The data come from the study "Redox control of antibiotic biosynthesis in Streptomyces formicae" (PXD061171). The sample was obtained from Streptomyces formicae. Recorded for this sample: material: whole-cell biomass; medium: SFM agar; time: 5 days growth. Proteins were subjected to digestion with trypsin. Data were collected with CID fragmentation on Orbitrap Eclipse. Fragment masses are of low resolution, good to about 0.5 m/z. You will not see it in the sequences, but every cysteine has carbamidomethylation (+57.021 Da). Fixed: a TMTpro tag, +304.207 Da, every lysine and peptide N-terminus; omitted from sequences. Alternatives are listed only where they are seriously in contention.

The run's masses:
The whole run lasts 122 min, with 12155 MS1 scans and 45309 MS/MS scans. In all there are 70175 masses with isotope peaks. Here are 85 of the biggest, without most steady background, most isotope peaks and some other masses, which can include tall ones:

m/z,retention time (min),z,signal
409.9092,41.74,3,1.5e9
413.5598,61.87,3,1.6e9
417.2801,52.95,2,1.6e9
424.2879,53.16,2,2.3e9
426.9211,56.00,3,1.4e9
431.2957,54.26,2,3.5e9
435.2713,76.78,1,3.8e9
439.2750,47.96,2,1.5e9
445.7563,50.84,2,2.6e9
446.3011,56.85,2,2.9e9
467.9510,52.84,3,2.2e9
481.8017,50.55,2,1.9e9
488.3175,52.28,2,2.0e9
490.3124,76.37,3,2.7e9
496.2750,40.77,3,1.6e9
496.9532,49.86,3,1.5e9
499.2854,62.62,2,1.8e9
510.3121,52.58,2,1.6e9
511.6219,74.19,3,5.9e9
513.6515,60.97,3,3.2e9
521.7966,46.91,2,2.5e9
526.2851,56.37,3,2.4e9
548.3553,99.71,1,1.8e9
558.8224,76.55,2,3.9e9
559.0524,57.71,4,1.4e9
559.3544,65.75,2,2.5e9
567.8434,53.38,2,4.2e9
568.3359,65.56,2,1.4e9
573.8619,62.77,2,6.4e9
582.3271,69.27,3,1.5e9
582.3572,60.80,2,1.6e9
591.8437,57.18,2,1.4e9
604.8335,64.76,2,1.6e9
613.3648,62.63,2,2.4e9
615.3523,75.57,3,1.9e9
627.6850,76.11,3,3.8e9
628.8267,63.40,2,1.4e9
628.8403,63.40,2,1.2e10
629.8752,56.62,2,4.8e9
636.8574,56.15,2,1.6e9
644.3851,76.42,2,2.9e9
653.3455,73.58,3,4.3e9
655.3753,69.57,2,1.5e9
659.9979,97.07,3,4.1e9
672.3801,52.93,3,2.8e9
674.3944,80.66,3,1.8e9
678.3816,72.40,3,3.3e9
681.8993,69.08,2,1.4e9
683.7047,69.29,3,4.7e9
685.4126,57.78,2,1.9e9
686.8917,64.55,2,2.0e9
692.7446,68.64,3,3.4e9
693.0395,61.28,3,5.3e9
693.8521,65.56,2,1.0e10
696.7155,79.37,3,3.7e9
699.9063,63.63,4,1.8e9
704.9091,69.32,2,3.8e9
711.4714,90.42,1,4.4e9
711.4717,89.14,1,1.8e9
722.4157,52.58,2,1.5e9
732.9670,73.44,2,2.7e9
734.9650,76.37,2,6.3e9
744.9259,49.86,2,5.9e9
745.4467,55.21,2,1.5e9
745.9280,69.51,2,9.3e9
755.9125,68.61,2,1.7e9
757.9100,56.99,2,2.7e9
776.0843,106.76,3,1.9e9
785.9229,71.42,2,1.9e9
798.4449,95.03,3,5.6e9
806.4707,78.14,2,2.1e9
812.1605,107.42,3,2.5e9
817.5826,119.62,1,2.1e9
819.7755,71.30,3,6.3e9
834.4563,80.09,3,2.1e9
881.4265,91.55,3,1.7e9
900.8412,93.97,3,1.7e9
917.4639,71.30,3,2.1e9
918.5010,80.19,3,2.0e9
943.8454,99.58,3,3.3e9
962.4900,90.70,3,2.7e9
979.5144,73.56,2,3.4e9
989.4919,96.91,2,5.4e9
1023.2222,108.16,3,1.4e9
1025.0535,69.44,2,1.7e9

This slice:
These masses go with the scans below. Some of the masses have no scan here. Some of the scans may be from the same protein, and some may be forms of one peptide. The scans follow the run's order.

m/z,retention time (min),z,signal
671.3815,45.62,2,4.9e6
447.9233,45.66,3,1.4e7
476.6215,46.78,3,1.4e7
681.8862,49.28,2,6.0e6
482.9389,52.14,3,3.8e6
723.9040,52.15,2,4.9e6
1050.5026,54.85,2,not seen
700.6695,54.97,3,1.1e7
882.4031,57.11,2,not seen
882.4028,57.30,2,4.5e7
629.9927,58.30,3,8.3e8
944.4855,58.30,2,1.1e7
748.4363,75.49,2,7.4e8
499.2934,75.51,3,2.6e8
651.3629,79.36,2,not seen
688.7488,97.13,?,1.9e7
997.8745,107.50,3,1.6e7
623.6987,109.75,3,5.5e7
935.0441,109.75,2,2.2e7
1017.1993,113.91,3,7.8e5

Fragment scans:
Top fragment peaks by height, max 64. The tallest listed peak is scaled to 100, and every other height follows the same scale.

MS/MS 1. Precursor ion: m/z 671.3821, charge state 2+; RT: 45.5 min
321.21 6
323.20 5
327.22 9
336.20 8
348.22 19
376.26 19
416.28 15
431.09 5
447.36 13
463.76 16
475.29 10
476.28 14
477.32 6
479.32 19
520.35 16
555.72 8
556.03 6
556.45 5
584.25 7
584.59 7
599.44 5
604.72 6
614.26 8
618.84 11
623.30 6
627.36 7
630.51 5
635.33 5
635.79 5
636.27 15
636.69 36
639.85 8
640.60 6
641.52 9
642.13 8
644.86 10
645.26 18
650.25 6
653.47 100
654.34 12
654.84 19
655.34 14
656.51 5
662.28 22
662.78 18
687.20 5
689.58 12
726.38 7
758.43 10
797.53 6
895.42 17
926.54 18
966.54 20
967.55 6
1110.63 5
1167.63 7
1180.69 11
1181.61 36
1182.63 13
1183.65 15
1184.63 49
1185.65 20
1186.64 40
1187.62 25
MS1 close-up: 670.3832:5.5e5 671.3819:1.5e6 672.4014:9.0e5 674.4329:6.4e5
Match: AAHAAAELAGR, probability 0.99
Protein: Alcohol dehydrogenase, zinc-binding (KY5_3506c, A0A291QAP5)
What each peak is:
  662.28 parent-H2O++
  966.54 y10
  376.26 b1
  348.22 a1
  926.54 b7
  895.42 y9
  463.76 b7++
  520.35 b8++
  416.28 y4
  655.34 b4
  447.36 b2
  758.43 y8
  627.36 a4
  726.38 b5
  1167.63 b10
  797.53 b6
  967.55 y10 isotope
  1110.63 b9
  556.45 a3
  656.51 b4 isotope

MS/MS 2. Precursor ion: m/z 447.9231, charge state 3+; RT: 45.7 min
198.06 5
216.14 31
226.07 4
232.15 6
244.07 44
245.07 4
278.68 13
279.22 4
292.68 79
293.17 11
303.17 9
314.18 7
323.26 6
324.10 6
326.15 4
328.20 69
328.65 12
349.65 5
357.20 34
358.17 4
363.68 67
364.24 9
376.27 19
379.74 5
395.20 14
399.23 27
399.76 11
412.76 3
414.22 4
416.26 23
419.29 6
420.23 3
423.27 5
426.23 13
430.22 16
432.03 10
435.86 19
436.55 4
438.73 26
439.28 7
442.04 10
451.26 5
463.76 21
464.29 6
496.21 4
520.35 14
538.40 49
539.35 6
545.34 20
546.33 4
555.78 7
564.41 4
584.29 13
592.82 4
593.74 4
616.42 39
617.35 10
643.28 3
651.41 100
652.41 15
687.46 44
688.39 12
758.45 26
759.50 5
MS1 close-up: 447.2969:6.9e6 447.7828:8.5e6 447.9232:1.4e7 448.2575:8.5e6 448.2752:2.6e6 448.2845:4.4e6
Same neutral mass as scan 1, in a different charge state and at about the same time. The peaks in common include that scan's b1, b7++, b8++, y4 and y8.
Match: AAHAAAELAGR, probability 0.99
Protein: Alcohol dehydrogenase, zinc-binding (KY5_3506c, A0A291QAP5)
What each peak is:
  292.68 b3++
  328.20 b4++
  363.68 b5++
  687.46 y7
  616.42 y6
  399.23 b6++ or y4-NH3
  758.45 y8
  416.26 y4
  463.76 b7++
  545.34 y5
  376.27 b1
  520.35 b8++
  584.29 b3 or b10++
  688.39 y7 isotope
  442.04 parent-H2O+++
  617.35 y6 isotope
  303.17 y3
  232.15 y2
  419.29 a2
  759.50 y8 isotope
  379.74 y8++
  546.33 y5 isotope

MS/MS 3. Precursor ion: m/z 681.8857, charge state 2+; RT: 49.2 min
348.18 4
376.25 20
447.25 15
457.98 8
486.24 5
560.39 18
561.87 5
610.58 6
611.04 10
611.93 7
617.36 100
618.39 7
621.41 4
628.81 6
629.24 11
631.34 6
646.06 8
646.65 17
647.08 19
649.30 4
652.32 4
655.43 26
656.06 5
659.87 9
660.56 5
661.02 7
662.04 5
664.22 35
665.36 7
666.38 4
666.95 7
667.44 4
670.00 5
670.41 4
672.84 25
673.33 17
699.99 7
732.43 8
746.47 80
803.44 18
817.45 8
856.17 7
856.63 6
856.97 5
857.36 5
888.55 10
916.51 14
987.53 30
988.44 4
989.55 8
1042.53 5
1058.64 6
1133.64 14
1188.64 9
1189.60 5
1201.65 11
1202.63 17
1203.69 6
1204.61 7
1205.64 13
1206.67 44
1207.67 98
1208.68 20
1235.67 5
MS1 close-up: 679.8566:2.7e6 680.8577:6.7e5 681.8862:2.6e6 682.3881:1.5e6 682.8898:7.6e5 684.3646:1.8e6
Match: AAIADAATAQR, probability 0.99
Protein: methylmalonate-semialdehyde dehydrogenase (CoA acylating) (KY5_7614, A0A291QM61)
What each peak is:
  617.36 y6
  746.47 b5
  987.53 y10
  672.84 parent-H2O++
  376.25 b1
  803.44 y8
  560.39 b3
  447.25 b2
  916.51 y9
  888.55 b7
  1188.64 b10
  817.45 b6
  732.43 y7
  989.55 b8
  618.39 y6 isotope
  631.34 b4
  1042.53 b9-H2O
  1189.60 b10 isotope
  988.44 y10 isotope

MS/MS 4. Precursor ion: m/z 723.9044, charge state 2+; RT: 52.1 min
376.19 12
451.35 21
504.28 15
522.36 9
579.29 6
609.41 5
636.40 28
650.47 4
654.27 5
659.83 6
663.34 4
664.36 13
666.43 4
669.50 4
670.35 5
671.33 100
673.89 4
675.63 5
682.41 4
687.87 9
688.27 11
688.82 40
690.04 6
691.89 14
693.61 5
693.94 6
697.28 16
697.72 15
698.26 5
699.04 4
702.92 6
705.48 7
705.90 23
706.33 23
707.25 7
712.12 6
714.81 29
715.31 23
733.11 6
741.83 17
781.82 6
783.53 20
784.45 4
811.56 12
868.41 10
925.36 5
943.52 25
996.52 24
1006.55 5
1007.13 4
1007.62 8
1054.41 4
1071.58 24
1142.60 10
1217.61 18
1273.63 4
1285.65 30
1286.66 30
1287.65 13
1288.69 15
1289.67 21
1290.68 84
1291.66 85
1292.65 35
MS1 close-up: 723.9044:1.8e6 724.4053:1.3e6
Match: AQCFGGAK, probability 0.99
Protein: methylmalonate-semialdehyde dehydrogenase (CoA acylating) (KY5_7614, A0A291QM61)
What each peak is:
  714.81 parent-H2O++
  636.40 y4 or a3
  943.52 y6
  1071.58 y7
  996.52 b7
  451.35 y1
  783.53 y5
  504.28 b2
  664.36 b3
  811.56 b4
  376.19 b1
  868.41 b5
  522.36 y2
  579.29 y3
  784.45 y5 isotope

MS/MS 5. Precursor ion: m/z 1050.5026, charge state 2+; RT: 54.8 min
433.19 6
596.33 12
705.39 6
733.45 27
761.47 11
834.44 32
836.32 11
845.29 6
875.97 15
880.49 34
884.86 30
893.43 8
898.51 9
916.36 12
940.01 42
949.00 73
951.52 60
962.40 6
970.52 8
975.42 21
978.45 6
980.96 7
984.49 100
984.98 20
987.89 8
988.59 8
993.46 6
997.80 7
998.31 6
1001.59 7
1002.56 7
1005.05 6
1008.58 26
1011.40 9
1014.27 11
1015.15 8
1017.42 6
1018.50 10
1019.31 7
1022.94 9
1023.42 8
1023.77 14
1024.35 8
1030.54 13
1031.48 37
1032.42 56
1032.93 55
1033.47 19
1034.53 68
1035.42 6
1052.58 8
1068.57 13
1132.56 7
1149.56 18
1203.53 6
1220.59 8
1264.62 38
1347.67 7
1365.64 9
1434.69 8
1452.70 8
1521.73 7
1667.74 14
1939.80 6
Match: GAYHFATPDTSSGATQAN, probability 0.99
Protein: Lysozyme (KY5_5424c, A0A291QFQ6)
What each peak is:
  984.49 b17++
  949.00 b16++
  1034.53 b7-H2O
  951.52 b6
  1264.62 b9
  1031.48 y11-NH3
  880.49 b5
  834.44 y16++ or b14++
  884.86 b15++
  733.45 b4
  1149.56 y12 or b8
  875.97 b15-H2O++
  1667.74 y16
  1030.54 y11-H2O
  596.33 b3
  836.32 y9
  761.47 b12-H2O++
  1365.64 b10
  1452.70 b11
  1052.58 b7
  1220.59 y13
  1434.69 b11-H2O
  1521.73 b12-H2O
  1347.67 b10-H2O
  1203.53 y13-NH3
  705.39 a4
  1035.42 b7-H2O isotope

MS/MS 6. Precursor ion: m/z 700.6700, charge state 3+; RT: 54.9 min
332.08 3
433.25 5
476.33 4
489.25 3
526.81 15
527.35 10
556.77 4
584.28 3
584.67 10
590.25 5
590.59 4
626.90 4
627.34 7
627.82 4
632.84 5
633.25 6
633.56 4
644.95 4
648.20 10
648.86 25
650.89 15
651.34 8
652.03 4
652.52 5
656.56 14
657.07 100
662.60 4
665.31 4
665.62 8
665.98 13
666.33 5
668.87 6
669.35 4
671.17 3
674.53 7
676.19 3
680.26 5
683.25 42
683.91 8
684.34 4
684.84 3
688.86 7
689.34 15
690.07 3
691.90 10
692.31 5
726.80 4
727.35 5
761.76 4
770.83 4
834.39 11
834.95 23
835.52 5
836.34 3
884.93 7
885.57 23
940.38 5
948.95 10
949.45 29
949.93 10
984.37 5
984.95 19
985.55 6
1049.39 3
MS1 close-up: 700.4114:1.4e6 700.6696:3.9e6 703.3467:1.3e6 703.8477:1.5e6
Same neutral mass as scan 5, at another charge and at about the same time. Shared peaks include that scan's b15++, b16++ and b17++.
Match: GAYHFATPDTSSGATQAN, probability 0.99
Protein: Lysozyme (KY5_5424c, A0A291QFQ6)
What each peak is:
  683.25 b10++
  949.45 b16++
  984.95 b17++
  526.81 b7++
  834.39 y16++ or b14++
  648.20 y7
  884.93 b15++
  632.84 b9++
  332.08 y3

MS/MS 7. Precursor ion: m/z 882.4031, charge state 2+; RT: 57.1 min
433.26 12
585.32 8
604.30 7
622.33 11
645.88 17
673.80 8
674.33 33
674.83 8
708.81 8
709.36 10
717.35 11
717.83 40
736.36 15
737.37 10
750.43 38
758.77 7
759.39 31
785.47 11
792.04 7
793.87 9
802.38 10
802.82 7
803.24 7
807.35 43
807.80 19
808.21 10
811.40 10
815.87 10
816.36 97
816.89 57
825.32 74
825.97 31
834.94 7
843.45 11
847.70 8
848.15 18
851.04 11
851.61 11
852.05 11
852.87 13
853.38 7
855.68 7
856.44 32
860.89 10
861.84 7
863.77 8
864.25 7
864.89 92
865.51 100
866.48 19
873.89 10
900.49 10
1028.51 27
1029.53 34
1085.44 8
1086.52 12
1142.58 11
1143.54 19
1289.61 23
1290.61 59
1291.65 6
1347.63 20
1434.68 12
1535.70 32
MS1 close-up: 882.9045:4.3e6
Match: QCTGNYGGFGSTNP, probability 0.80
Protein: Lysozyme (KY5_5424c, A0A291QFQ6), if the peptide is right
What each peak is:
  865.51 b5
  1028.51 b6
  1289.61 b9
  866.48 b5 isotope
  736.36 y8
  433.26 b1
  622.33 y6
  1142.58 b8
  1085.44 b7
  604.30 y6-H2O

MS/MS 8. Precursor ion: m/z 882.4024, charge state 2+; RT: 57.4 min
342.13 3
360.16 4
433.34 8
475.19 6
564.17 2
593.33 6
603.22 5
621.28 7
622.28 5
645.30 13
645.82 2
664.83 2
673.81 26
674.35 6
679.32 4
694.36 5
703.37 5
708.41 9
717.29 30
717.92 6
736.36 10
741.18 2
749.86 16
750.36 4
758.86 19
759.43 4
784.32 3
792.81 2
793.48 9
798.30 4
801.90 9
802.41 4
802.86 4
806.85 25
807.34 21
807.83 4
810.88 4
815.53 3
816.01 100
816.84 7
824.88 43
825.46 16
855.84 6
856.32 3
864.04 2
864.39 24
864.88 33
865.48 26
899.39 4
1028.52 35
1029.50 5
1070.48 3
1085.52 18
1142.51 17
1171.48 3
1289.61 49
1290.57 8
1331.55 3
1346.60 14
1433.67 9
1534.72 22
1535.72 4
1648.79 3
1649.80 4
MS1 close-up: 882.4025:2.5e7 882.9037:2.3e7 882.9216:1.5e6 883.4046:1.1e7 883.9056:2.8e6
Match: QCTGNYGGFGSTNP, probability 0.99
Protein: Lysozyme (KY5_5424c, A0A291QFQ6)
What each peak is:
  1289.61 b9
  1028.52 b6
  865.48 b5
  1534.72 b12
  1085.52 b7
  1142.51 b8
  1346.60 b10
  736.36 y8
  1433.67 b11
  433.34 b1
  1290.57 b9 isotope
  475.19 y5
  593.33 b2
  1029.50 b6 isotope
  622.28 y6
  694.36 b3
  899.39 y9
  1535.72 b12 isotope
  679.32 y7
  1649.80 b13 isotope
  1331.55 y13
  1648.79 b13
  1171.48 y12
  1070.48 y11

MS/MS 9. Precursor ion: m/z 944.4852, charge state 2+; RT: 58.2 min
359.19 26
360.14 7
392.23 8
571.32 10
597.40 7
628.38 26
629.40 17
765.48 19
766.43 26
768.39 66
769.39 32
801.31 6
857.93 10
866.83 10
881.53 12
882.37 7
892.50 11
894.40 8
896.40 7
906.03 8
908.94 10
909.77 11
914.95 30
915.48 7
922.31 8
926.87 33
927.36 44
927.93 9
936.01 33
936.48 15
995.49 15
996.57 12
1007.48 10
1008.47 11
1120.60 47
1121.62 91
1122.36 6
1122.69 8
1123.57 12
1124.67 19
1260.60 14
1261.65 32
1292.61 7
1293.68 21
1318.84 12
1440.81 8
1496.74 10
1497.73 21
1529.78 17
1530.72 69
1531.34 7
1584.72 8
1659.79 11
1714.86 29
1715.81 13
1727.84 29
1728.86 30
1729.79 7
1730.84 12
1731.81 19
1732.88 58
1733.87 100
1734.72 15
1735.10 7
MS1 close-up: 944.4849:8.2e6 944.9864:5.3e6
Match: SGFGDLNQHGPDAIR, probability 0.99
Protein: methylmalonate-semialdehyde dehydrogenase (CoA acylating) (KY5_7614, A0A291QM61)
What each peak is:
  768.39 b5
  1120.60 y10
  769.39 b5 isotope
  359.19 y3
  628.38 y6
  765.48 y7
  1529.78 b12
  995.49 b7
  1260.60 b9
  881.53 b6
  1123.57 b8
  571.32 y5
  1007.48 y9
  1496.74 y14
  392.23 b1
  1292.61 y12
  882.37 b6 isotope
  360.14 y3 isotope

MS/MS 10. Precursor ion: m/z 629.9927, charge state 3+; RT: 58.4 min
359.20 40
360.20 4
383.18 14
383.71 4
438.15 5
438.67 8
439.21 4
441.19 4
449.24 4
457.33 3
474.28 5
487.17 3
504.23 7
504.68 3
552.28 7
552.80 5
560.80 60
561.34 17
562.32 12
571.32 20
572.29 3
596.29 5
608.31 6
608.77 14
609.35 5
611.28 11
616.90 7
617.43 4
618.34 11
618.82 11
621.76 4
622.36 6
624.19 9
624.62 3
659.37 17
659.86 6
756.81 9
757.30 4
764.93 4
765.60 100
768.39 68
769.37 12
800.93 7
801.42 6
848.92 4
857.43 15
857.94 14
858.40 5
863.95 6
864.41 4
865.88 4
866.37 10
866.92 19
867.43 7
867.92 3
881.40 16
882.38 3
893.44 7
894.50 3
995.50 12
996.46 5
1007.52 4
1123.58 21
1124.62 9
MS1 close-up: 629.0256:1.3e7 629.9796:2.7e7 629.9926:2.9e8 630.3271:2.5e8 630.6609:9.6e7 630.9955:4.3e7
Same neutral mass as scan 9, in a different charge state and at about the same time. Recurring here: scan 9's b5, b6, b7, b8, y3, y5 and y9.
Match: SGFGDLNQHGPDAIR, probability 0.99
Protein: methylmalonate-semialdehyde dehydrogenase (CoA acylating) (KY5_7614, A0A291QM61)
What each peak is:
  765.60 b12++
  768.39 b5
  560.80 y10++
  359.20 y3
  1123.58 b8
  571.32 y5
  659.37 b10++
  881.40 b6
  857.43 b14++
  383.18 y7++
  769.37 b5 isotope
  995.50 b7
  618.34 y11++
  611.28 y6-NH3
  756.81 b12-NH3++ or b12-H2O++
  1124.62 b8 isotope
  624.19 parent-H2O+++
  800.93 b13++
  504.23 y9++
  893.44 y8
  474.28 y4
  996.46 b7 isotope
  596.29 b3
  360.20 y3 isotope
  449.24 b2
  1007.52 y9
  882.38 b6 isotope
  572.29 y5 isotope
  894.50 y8 isotope

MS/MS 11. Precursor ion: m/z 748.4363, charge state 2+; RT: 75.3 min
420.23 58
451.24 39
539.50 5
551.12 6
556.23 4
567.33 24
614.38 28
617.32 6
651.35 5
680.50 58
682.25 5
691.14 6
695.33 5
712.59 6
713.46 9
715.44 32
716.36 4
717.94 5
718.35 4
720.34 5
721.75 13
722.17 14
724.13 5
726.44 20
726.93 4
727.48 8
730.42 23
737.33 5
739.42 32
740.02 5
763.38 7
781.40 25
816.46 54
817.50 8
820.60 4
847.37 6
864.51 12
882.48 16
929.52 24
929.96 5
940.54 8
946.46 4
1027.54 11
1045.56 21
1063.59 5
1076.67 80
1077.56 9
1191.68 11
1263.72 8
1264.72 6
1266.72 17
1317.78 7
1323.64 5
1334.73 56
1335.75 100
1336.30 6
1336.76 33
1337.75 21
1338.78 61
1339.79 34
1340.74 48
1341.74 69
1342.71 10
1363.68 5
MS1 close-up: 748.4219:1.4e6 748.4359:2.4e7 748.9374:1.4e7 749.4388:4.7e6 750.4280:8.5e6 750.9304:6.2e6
Match: DFLTTYK, probability 0.99
Protein: Lysozyme (KY5_5424c, A0A291QFQ6)
What each peak is:
  1076.67 y6
  680.50 b3
  420.23 b1
  816.46 y4
  451.24 y1
  715.44 y3
  739.42 parent-H2O++
  614.38 y2
  781.40 b4
  929.52 y5
  567.33 b2
  1045.56 b6
  882.48 b5
  864.51 b5-H2O
  1027.54 b6-H2O
  1077.56 y6 isotope
  817.50 y4 isotope
  763.38 b4-H2O
  716.36 y3 isotope

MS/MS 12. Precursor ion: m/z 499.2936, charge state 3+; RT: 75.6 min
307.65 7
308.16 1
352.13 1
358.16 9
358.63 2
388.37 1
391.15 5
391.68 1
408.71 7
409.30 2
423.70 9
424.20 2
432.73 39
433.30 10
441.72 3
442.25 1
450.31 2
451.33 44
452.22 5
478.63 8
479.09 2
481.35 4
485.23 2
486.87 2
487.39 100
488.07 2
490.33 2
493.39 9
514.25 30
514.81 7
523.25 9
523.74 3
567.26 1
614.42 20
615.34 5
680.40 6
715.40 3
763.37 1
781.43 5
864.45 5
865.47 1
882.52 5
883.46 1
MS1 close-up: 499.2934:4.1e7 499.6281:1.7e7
The same neutral mass as scan 11, at another charge and at about the same time. Recurring here: scan 11's b3, b4, b5, y1, y2 and y3.
Match: DFLTTYK, probability 0.99
Protein: Lysozyme (KY5_5424c, A0A291QFQ6)
What each peak is:
  451.33 y1
  432.73 b5-H2O++
  514.25 b6-H2O++
  614.42 y2
  433.30 y1-H2O
  358.16 y3++
  493.39 parent-H2O+++
  523.25 b6++
  307.65 y2++
  408.71 y4++
  680.40 b3
  864.45 b5-H2O
  452.22 y1 isotope
  781.43 b4
  882.52 b5
  615.34 y2 isotope
  391.15 b4++
  441.72 b5++
  715.40 y3
  883.46 b5 isotope
  865.47 b5-H2O isotope

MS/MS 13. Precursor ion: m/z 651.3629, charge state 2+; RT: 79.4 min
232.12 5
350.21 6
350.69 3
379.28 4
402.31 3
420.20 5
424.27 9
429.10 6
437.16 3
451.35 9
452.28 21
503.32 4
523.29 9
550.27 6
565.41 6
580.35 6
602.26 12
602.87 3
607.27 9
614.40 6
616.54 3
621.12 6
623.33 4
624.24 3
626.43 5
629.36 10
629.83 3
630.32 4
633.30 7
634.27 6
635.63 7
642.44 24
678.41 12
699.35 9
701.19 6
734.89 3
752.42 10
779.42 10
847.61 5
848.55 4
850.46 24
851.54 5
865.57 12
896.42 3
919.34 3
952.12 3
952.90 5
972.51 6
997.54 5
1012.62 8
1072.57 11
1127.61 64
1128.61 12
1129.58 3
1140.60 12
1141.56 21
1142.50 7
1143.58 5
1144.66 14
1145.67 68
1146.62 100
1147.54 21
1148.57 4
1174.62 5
Match: FAGATLFDR, probability 0.99
Protein: methylmalonate-semialdehyde dehydrogenase (CoA acylating) (KY5_7614, A0A291QM61)
What each peak is:
  1127.61 b8
  642.44 parent-H2O++
  850.46 y8
  452.28 b1
  1128.61 b8 isotope
  865.57 b6
  752.42 b5
  779.42 y7
  523.29 b2
  424.27 a1
  1012.62 b7
  550.27 y4
  580.35 b3
  851.54 y8 isotope
  420.20 y3-NH3
  847.61 b6-H2O
  437.16 y3

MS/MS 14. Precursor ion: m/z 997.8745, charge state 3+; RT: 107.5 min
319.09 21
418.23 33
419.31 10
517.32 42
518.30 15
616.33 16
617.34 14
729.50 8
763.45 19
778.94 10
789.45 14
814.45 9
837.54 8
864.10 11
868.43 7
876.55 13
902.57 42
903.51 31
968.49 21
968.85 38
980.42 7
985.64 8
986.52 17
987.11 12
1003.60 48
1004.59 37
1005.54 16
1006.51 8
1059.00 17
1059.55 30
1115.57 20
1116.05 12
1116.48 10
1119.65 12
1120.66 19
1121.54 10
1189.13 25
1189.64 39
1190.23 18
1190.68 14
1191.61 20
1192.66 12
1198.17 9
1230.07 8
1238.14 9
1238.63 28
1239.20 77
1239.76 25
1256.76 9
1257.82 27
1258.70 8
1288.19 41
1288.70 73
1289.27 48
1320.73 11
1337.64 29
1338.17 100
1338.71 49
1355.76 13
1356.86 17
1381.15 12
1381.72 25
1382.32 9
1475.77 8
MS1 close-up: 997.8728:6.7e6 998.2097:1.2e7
Match: GIWQITPGVVTDTEANELFVVVSGR, probability 0.99
Protein: (S)-ureidoglycine aminohydrolase cupin domain-containing protein (KY5_1902c, A0A291Q550)
What each peak is:
  1003.60 b6
  902.57 b5
  517.32 y5
  1288.19 b21++
  1004.59 b6 isotope
  418.23 y4
  903.51 b5 isotope
  319.09 y3
  1115.57 b18++
  763.45 y7
  1059.00 b17++
  616.33 y6
  1005.54 y9
  518.30 y5 isotope
  1190.68 y11
  789.45 b4
  876.55 y8
  1355.76 b10
  1381.15 b23++
  1119.65 y10
  419.31 y4 isotope
  1256.76 b9
  1238.14 b20++
  1006.51 y9 isotope
  868.43 y16++

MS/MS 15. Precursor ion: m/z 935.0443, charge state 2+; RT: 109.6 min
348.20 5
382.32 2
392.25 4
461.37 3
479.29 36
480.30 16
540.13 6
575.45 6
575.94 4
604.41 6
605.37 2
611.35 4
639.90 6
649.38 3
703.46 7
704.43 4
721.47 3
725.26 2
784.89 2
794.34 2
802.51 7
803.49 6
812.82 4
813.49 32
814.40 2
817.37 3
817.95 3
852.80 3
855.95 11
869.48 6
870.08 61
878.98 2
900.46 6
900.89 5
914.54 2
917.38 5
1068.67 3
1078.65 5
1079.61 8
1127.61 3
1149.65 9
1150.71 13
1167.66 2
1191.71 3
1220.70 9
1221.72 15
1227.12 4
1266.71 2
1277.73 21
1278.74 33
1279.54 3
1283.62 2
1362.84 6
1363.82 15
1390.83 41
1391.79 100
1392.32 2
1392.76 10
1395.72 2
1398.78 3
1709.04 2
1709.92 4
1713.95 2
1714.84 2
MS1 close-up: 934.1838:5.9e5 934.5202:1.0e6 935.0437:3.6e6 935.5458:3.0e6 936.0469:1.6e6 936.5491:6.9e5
Match: GLEVVEFAAGIPHLL, probability 0.99
Protein: methylmalonate-semialdehyde dehydrogenase (CoA acylating) (KY5_7614, A0A291QM61)
What each peak is:
  1390.83 b11
  479.29 y4
  1277.73 b10
  1220.70 b9
  1149.65 b8
  703.46 b4
  802.51 b5
  1362.84 a11
  604.41 b3
  1078.65 b7
  704.43 b4 isotope
  461.37 y4-H2O
  649.38 y6
  914.54 b6-NH3
  605.37 b3 isotope
  382.32 y3

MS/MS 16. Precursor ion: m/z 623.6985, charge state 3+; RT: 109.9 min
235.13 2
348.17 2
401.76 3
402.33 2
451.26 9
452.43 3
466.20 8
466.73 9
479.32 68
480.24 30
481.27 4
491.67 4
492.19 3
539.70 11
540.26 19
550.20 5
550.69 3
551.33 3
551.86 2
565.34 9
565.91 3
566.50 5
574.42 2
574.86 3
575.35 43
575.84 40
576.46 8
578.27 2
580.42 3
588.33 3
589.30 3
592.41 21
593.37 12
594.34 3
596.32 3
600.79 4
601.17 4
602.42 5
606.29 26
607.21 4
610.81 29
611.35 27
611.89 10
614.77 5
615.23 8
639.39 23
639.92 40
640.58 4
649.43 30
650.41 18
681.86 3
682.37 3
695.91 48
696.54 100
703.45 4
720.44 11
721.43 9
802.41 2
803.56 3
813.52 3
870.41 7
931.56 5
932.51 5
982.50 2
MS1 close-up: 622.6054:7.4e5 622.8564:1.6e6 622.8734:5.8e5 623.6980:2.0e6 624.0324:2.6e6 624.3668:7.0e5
Same neutral mass as scan 15, in a different charge state and at about the same time. The peaks in common include scan 15's b4, b5, y4 and y6.
Match: GLEVVEFAAGIPHLL, probability 0.90
Protein: methylmalonate-semialdehyde dehydrogenase (CoA acylating) (KY5_7614, A0A291QM61)
What each peak is:
  479.32 y4
  695.91 b11++
  575.35 b8++
  480.24 y4 isotope
  649.43 y6
  610.81 b9++
  639.39 b10++
  592.41 y5
  540.26 b7++
  720.44 y7
  931.56 b6
  703.45 b4
  802.41 b5
  574.42 y5-H2O

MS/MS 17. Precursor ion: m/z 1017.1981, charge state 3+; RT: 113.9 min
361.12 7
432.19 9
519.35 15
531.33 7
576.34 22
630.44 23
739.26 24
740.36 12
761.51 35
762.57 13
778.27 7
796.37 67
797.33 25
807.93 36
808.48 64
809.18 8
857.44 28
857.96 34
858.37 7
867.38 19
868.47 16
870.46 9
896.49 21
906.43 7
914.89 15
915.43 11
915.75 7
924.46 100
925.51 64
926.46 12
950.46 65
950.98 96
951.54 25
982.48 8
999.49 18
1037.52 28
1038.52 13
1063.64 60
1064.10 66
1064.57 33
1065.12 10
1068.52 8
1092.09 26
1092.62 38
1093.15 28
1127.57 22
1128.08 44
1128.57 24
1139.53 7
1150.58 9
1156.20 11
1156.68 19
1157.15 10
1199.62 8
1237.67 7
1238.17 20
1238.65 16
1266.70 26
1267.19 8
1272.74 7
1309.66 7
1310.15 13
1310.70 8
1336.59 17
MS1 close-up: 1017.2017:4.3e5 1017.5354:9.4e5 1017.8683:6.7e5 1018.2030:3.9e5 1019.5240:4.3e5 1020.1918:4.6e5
Match: LIVMPDADLDQVVDALIGAGYGSAGER, probability 0.99
Protein: methylmalonate-semialdehyde dehydrogenase (CoA acylating) (KY5_7614, A0A291QM61)
What each peak is:
  924.46 y10
  950.98 b15++
  796.37 y8
  925.51 y10 isotope
  1063.64 b17++
  1128.08 b19++
  807.93 b12++
  761.51 b4
  857.96 b13++
  1037.52 y11
  1092.09 b18++
  797.33 y8 isotope
  739.26 y7
  630.44 b3
  576.34 y6
  867.38 y9
  1336.59 y14
  914.89 b14++
  519.35 y5
  1038.52 y11 isotope
  762.57 b4 isotope
  740.36 y7 isotope
  1156.20 b20++
  1150.58 y12
  432.19 y4
  361.12 y3
  906.43 y10-H2O
  1309.66 b23++
  531.33 b2
  1272.74 b9
  778.27 y8-H2O
  1237.67 b21++

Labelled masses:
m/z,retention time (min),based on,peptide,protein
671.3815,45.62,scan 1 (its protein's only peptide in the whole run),AAHAAAELAGR,"Alcohol dehydrogenase, zinc-binding (A0A291QAP5) (rests on one peptide)"
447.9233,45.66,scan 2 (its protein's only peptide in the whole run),AAHAAAELAGR,"Alcohol dehydrogenase, zinc-binding (A0A291QAP5) (rests on one peptide)"
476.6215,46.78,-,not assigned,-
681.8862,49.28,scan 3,AAIADAATAQR,methylmalonate-semialdehyde dehydrogenase (CoA acylating) (A0A291QM61)
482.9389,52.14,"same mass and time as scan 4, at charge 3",AQCFGGAK,methylmalonate-semialdehyde dehydrogenase (CoA acylating) (A0A291QM61)
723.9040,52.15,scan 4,AQCFGGAK,methylmalonate-semialdehyde dehydrogenase (CoA acylating) (A0A291QM61)
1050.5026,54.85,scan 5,GAYHFATPDTSSGATQAN,Lysozyme (A0A291QFQ6)
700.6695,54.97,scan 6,GAYHFATPDTSSGATQAN,Lysozyme (A0A291QFQ6)
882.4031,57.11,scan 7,QCTGNYGGFGSTNP (uncertain),"Lysozyme (A0A291QFQ6), if the peptide is right"
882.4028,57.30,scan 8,QCTGNYGGFGSTNP,Lysozyme (A0A291QFQ6)
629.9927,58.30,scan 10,SGFGDLNQHGPDAIR,methylmalonate-semialdehyde dehydrogenase (CoA acylating) (A0A291QM61)
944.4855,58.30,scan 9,SGFGDLNQHGPDAIR,methylmalonate-semialdehyde dehydrogenase (CoA acylating) (A0A291QM61)
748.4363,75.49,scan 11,DFLTTYK,Lysozyme (A0A291QFQ6)
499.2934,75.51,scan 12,DFLTTYK,Lysozyme (A0A291QFQ6)
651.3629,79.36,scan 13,FAGATLFDR,methylmalonate-semialdehyde dehydrogenase (CoA acylating) (A0A291QM61)
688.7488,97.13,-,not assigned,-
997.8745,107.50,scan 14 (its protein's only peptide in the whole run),GIWQITPGVVTDTEANELFVVVSGR,(S)-ureidoglycine aminohydrolase cupin domain-containing protein (A0A291Q550) (rests on one peptide)
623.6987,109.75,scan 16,GLEVVEFAAGIPHLL,methylmalonate-semialdehyde dehydrogenase (CoA acylating) (A0A291QM61)
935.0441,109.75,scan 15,GLEVVEFAAGIPHLL,methylmalonate-semialdehyde dehydrogenase (CoA acylating) (A0A291QM61)
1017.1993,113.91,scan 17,LIVMPDADLDQVVDALIGAGYGSAGER,methylmalonate-semialdehyde dehydrogenase (CoA acylating) (A0A291QM61)

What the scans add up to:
- Scans 3, 4, 9, 10, 13, 15, 16 and 17: 6 peptides of methylmalonate-semialdehyde dehydrogenase (CoA acylating) (KY5_7614, A0A291QM61). These scans cover residues 46-56, 106-120, 245-252, 255-281, 365-373 and 457-471 of its 499 residues.
- Scans 5, 6, 8, 11 and 12: 3 peptides of Lysozyme (KY5_5424c, A0A291QFQ6). These scans cover residues 125-142, 187-193 and 211-224 of its 275 residues. Scan 7 may belong here too.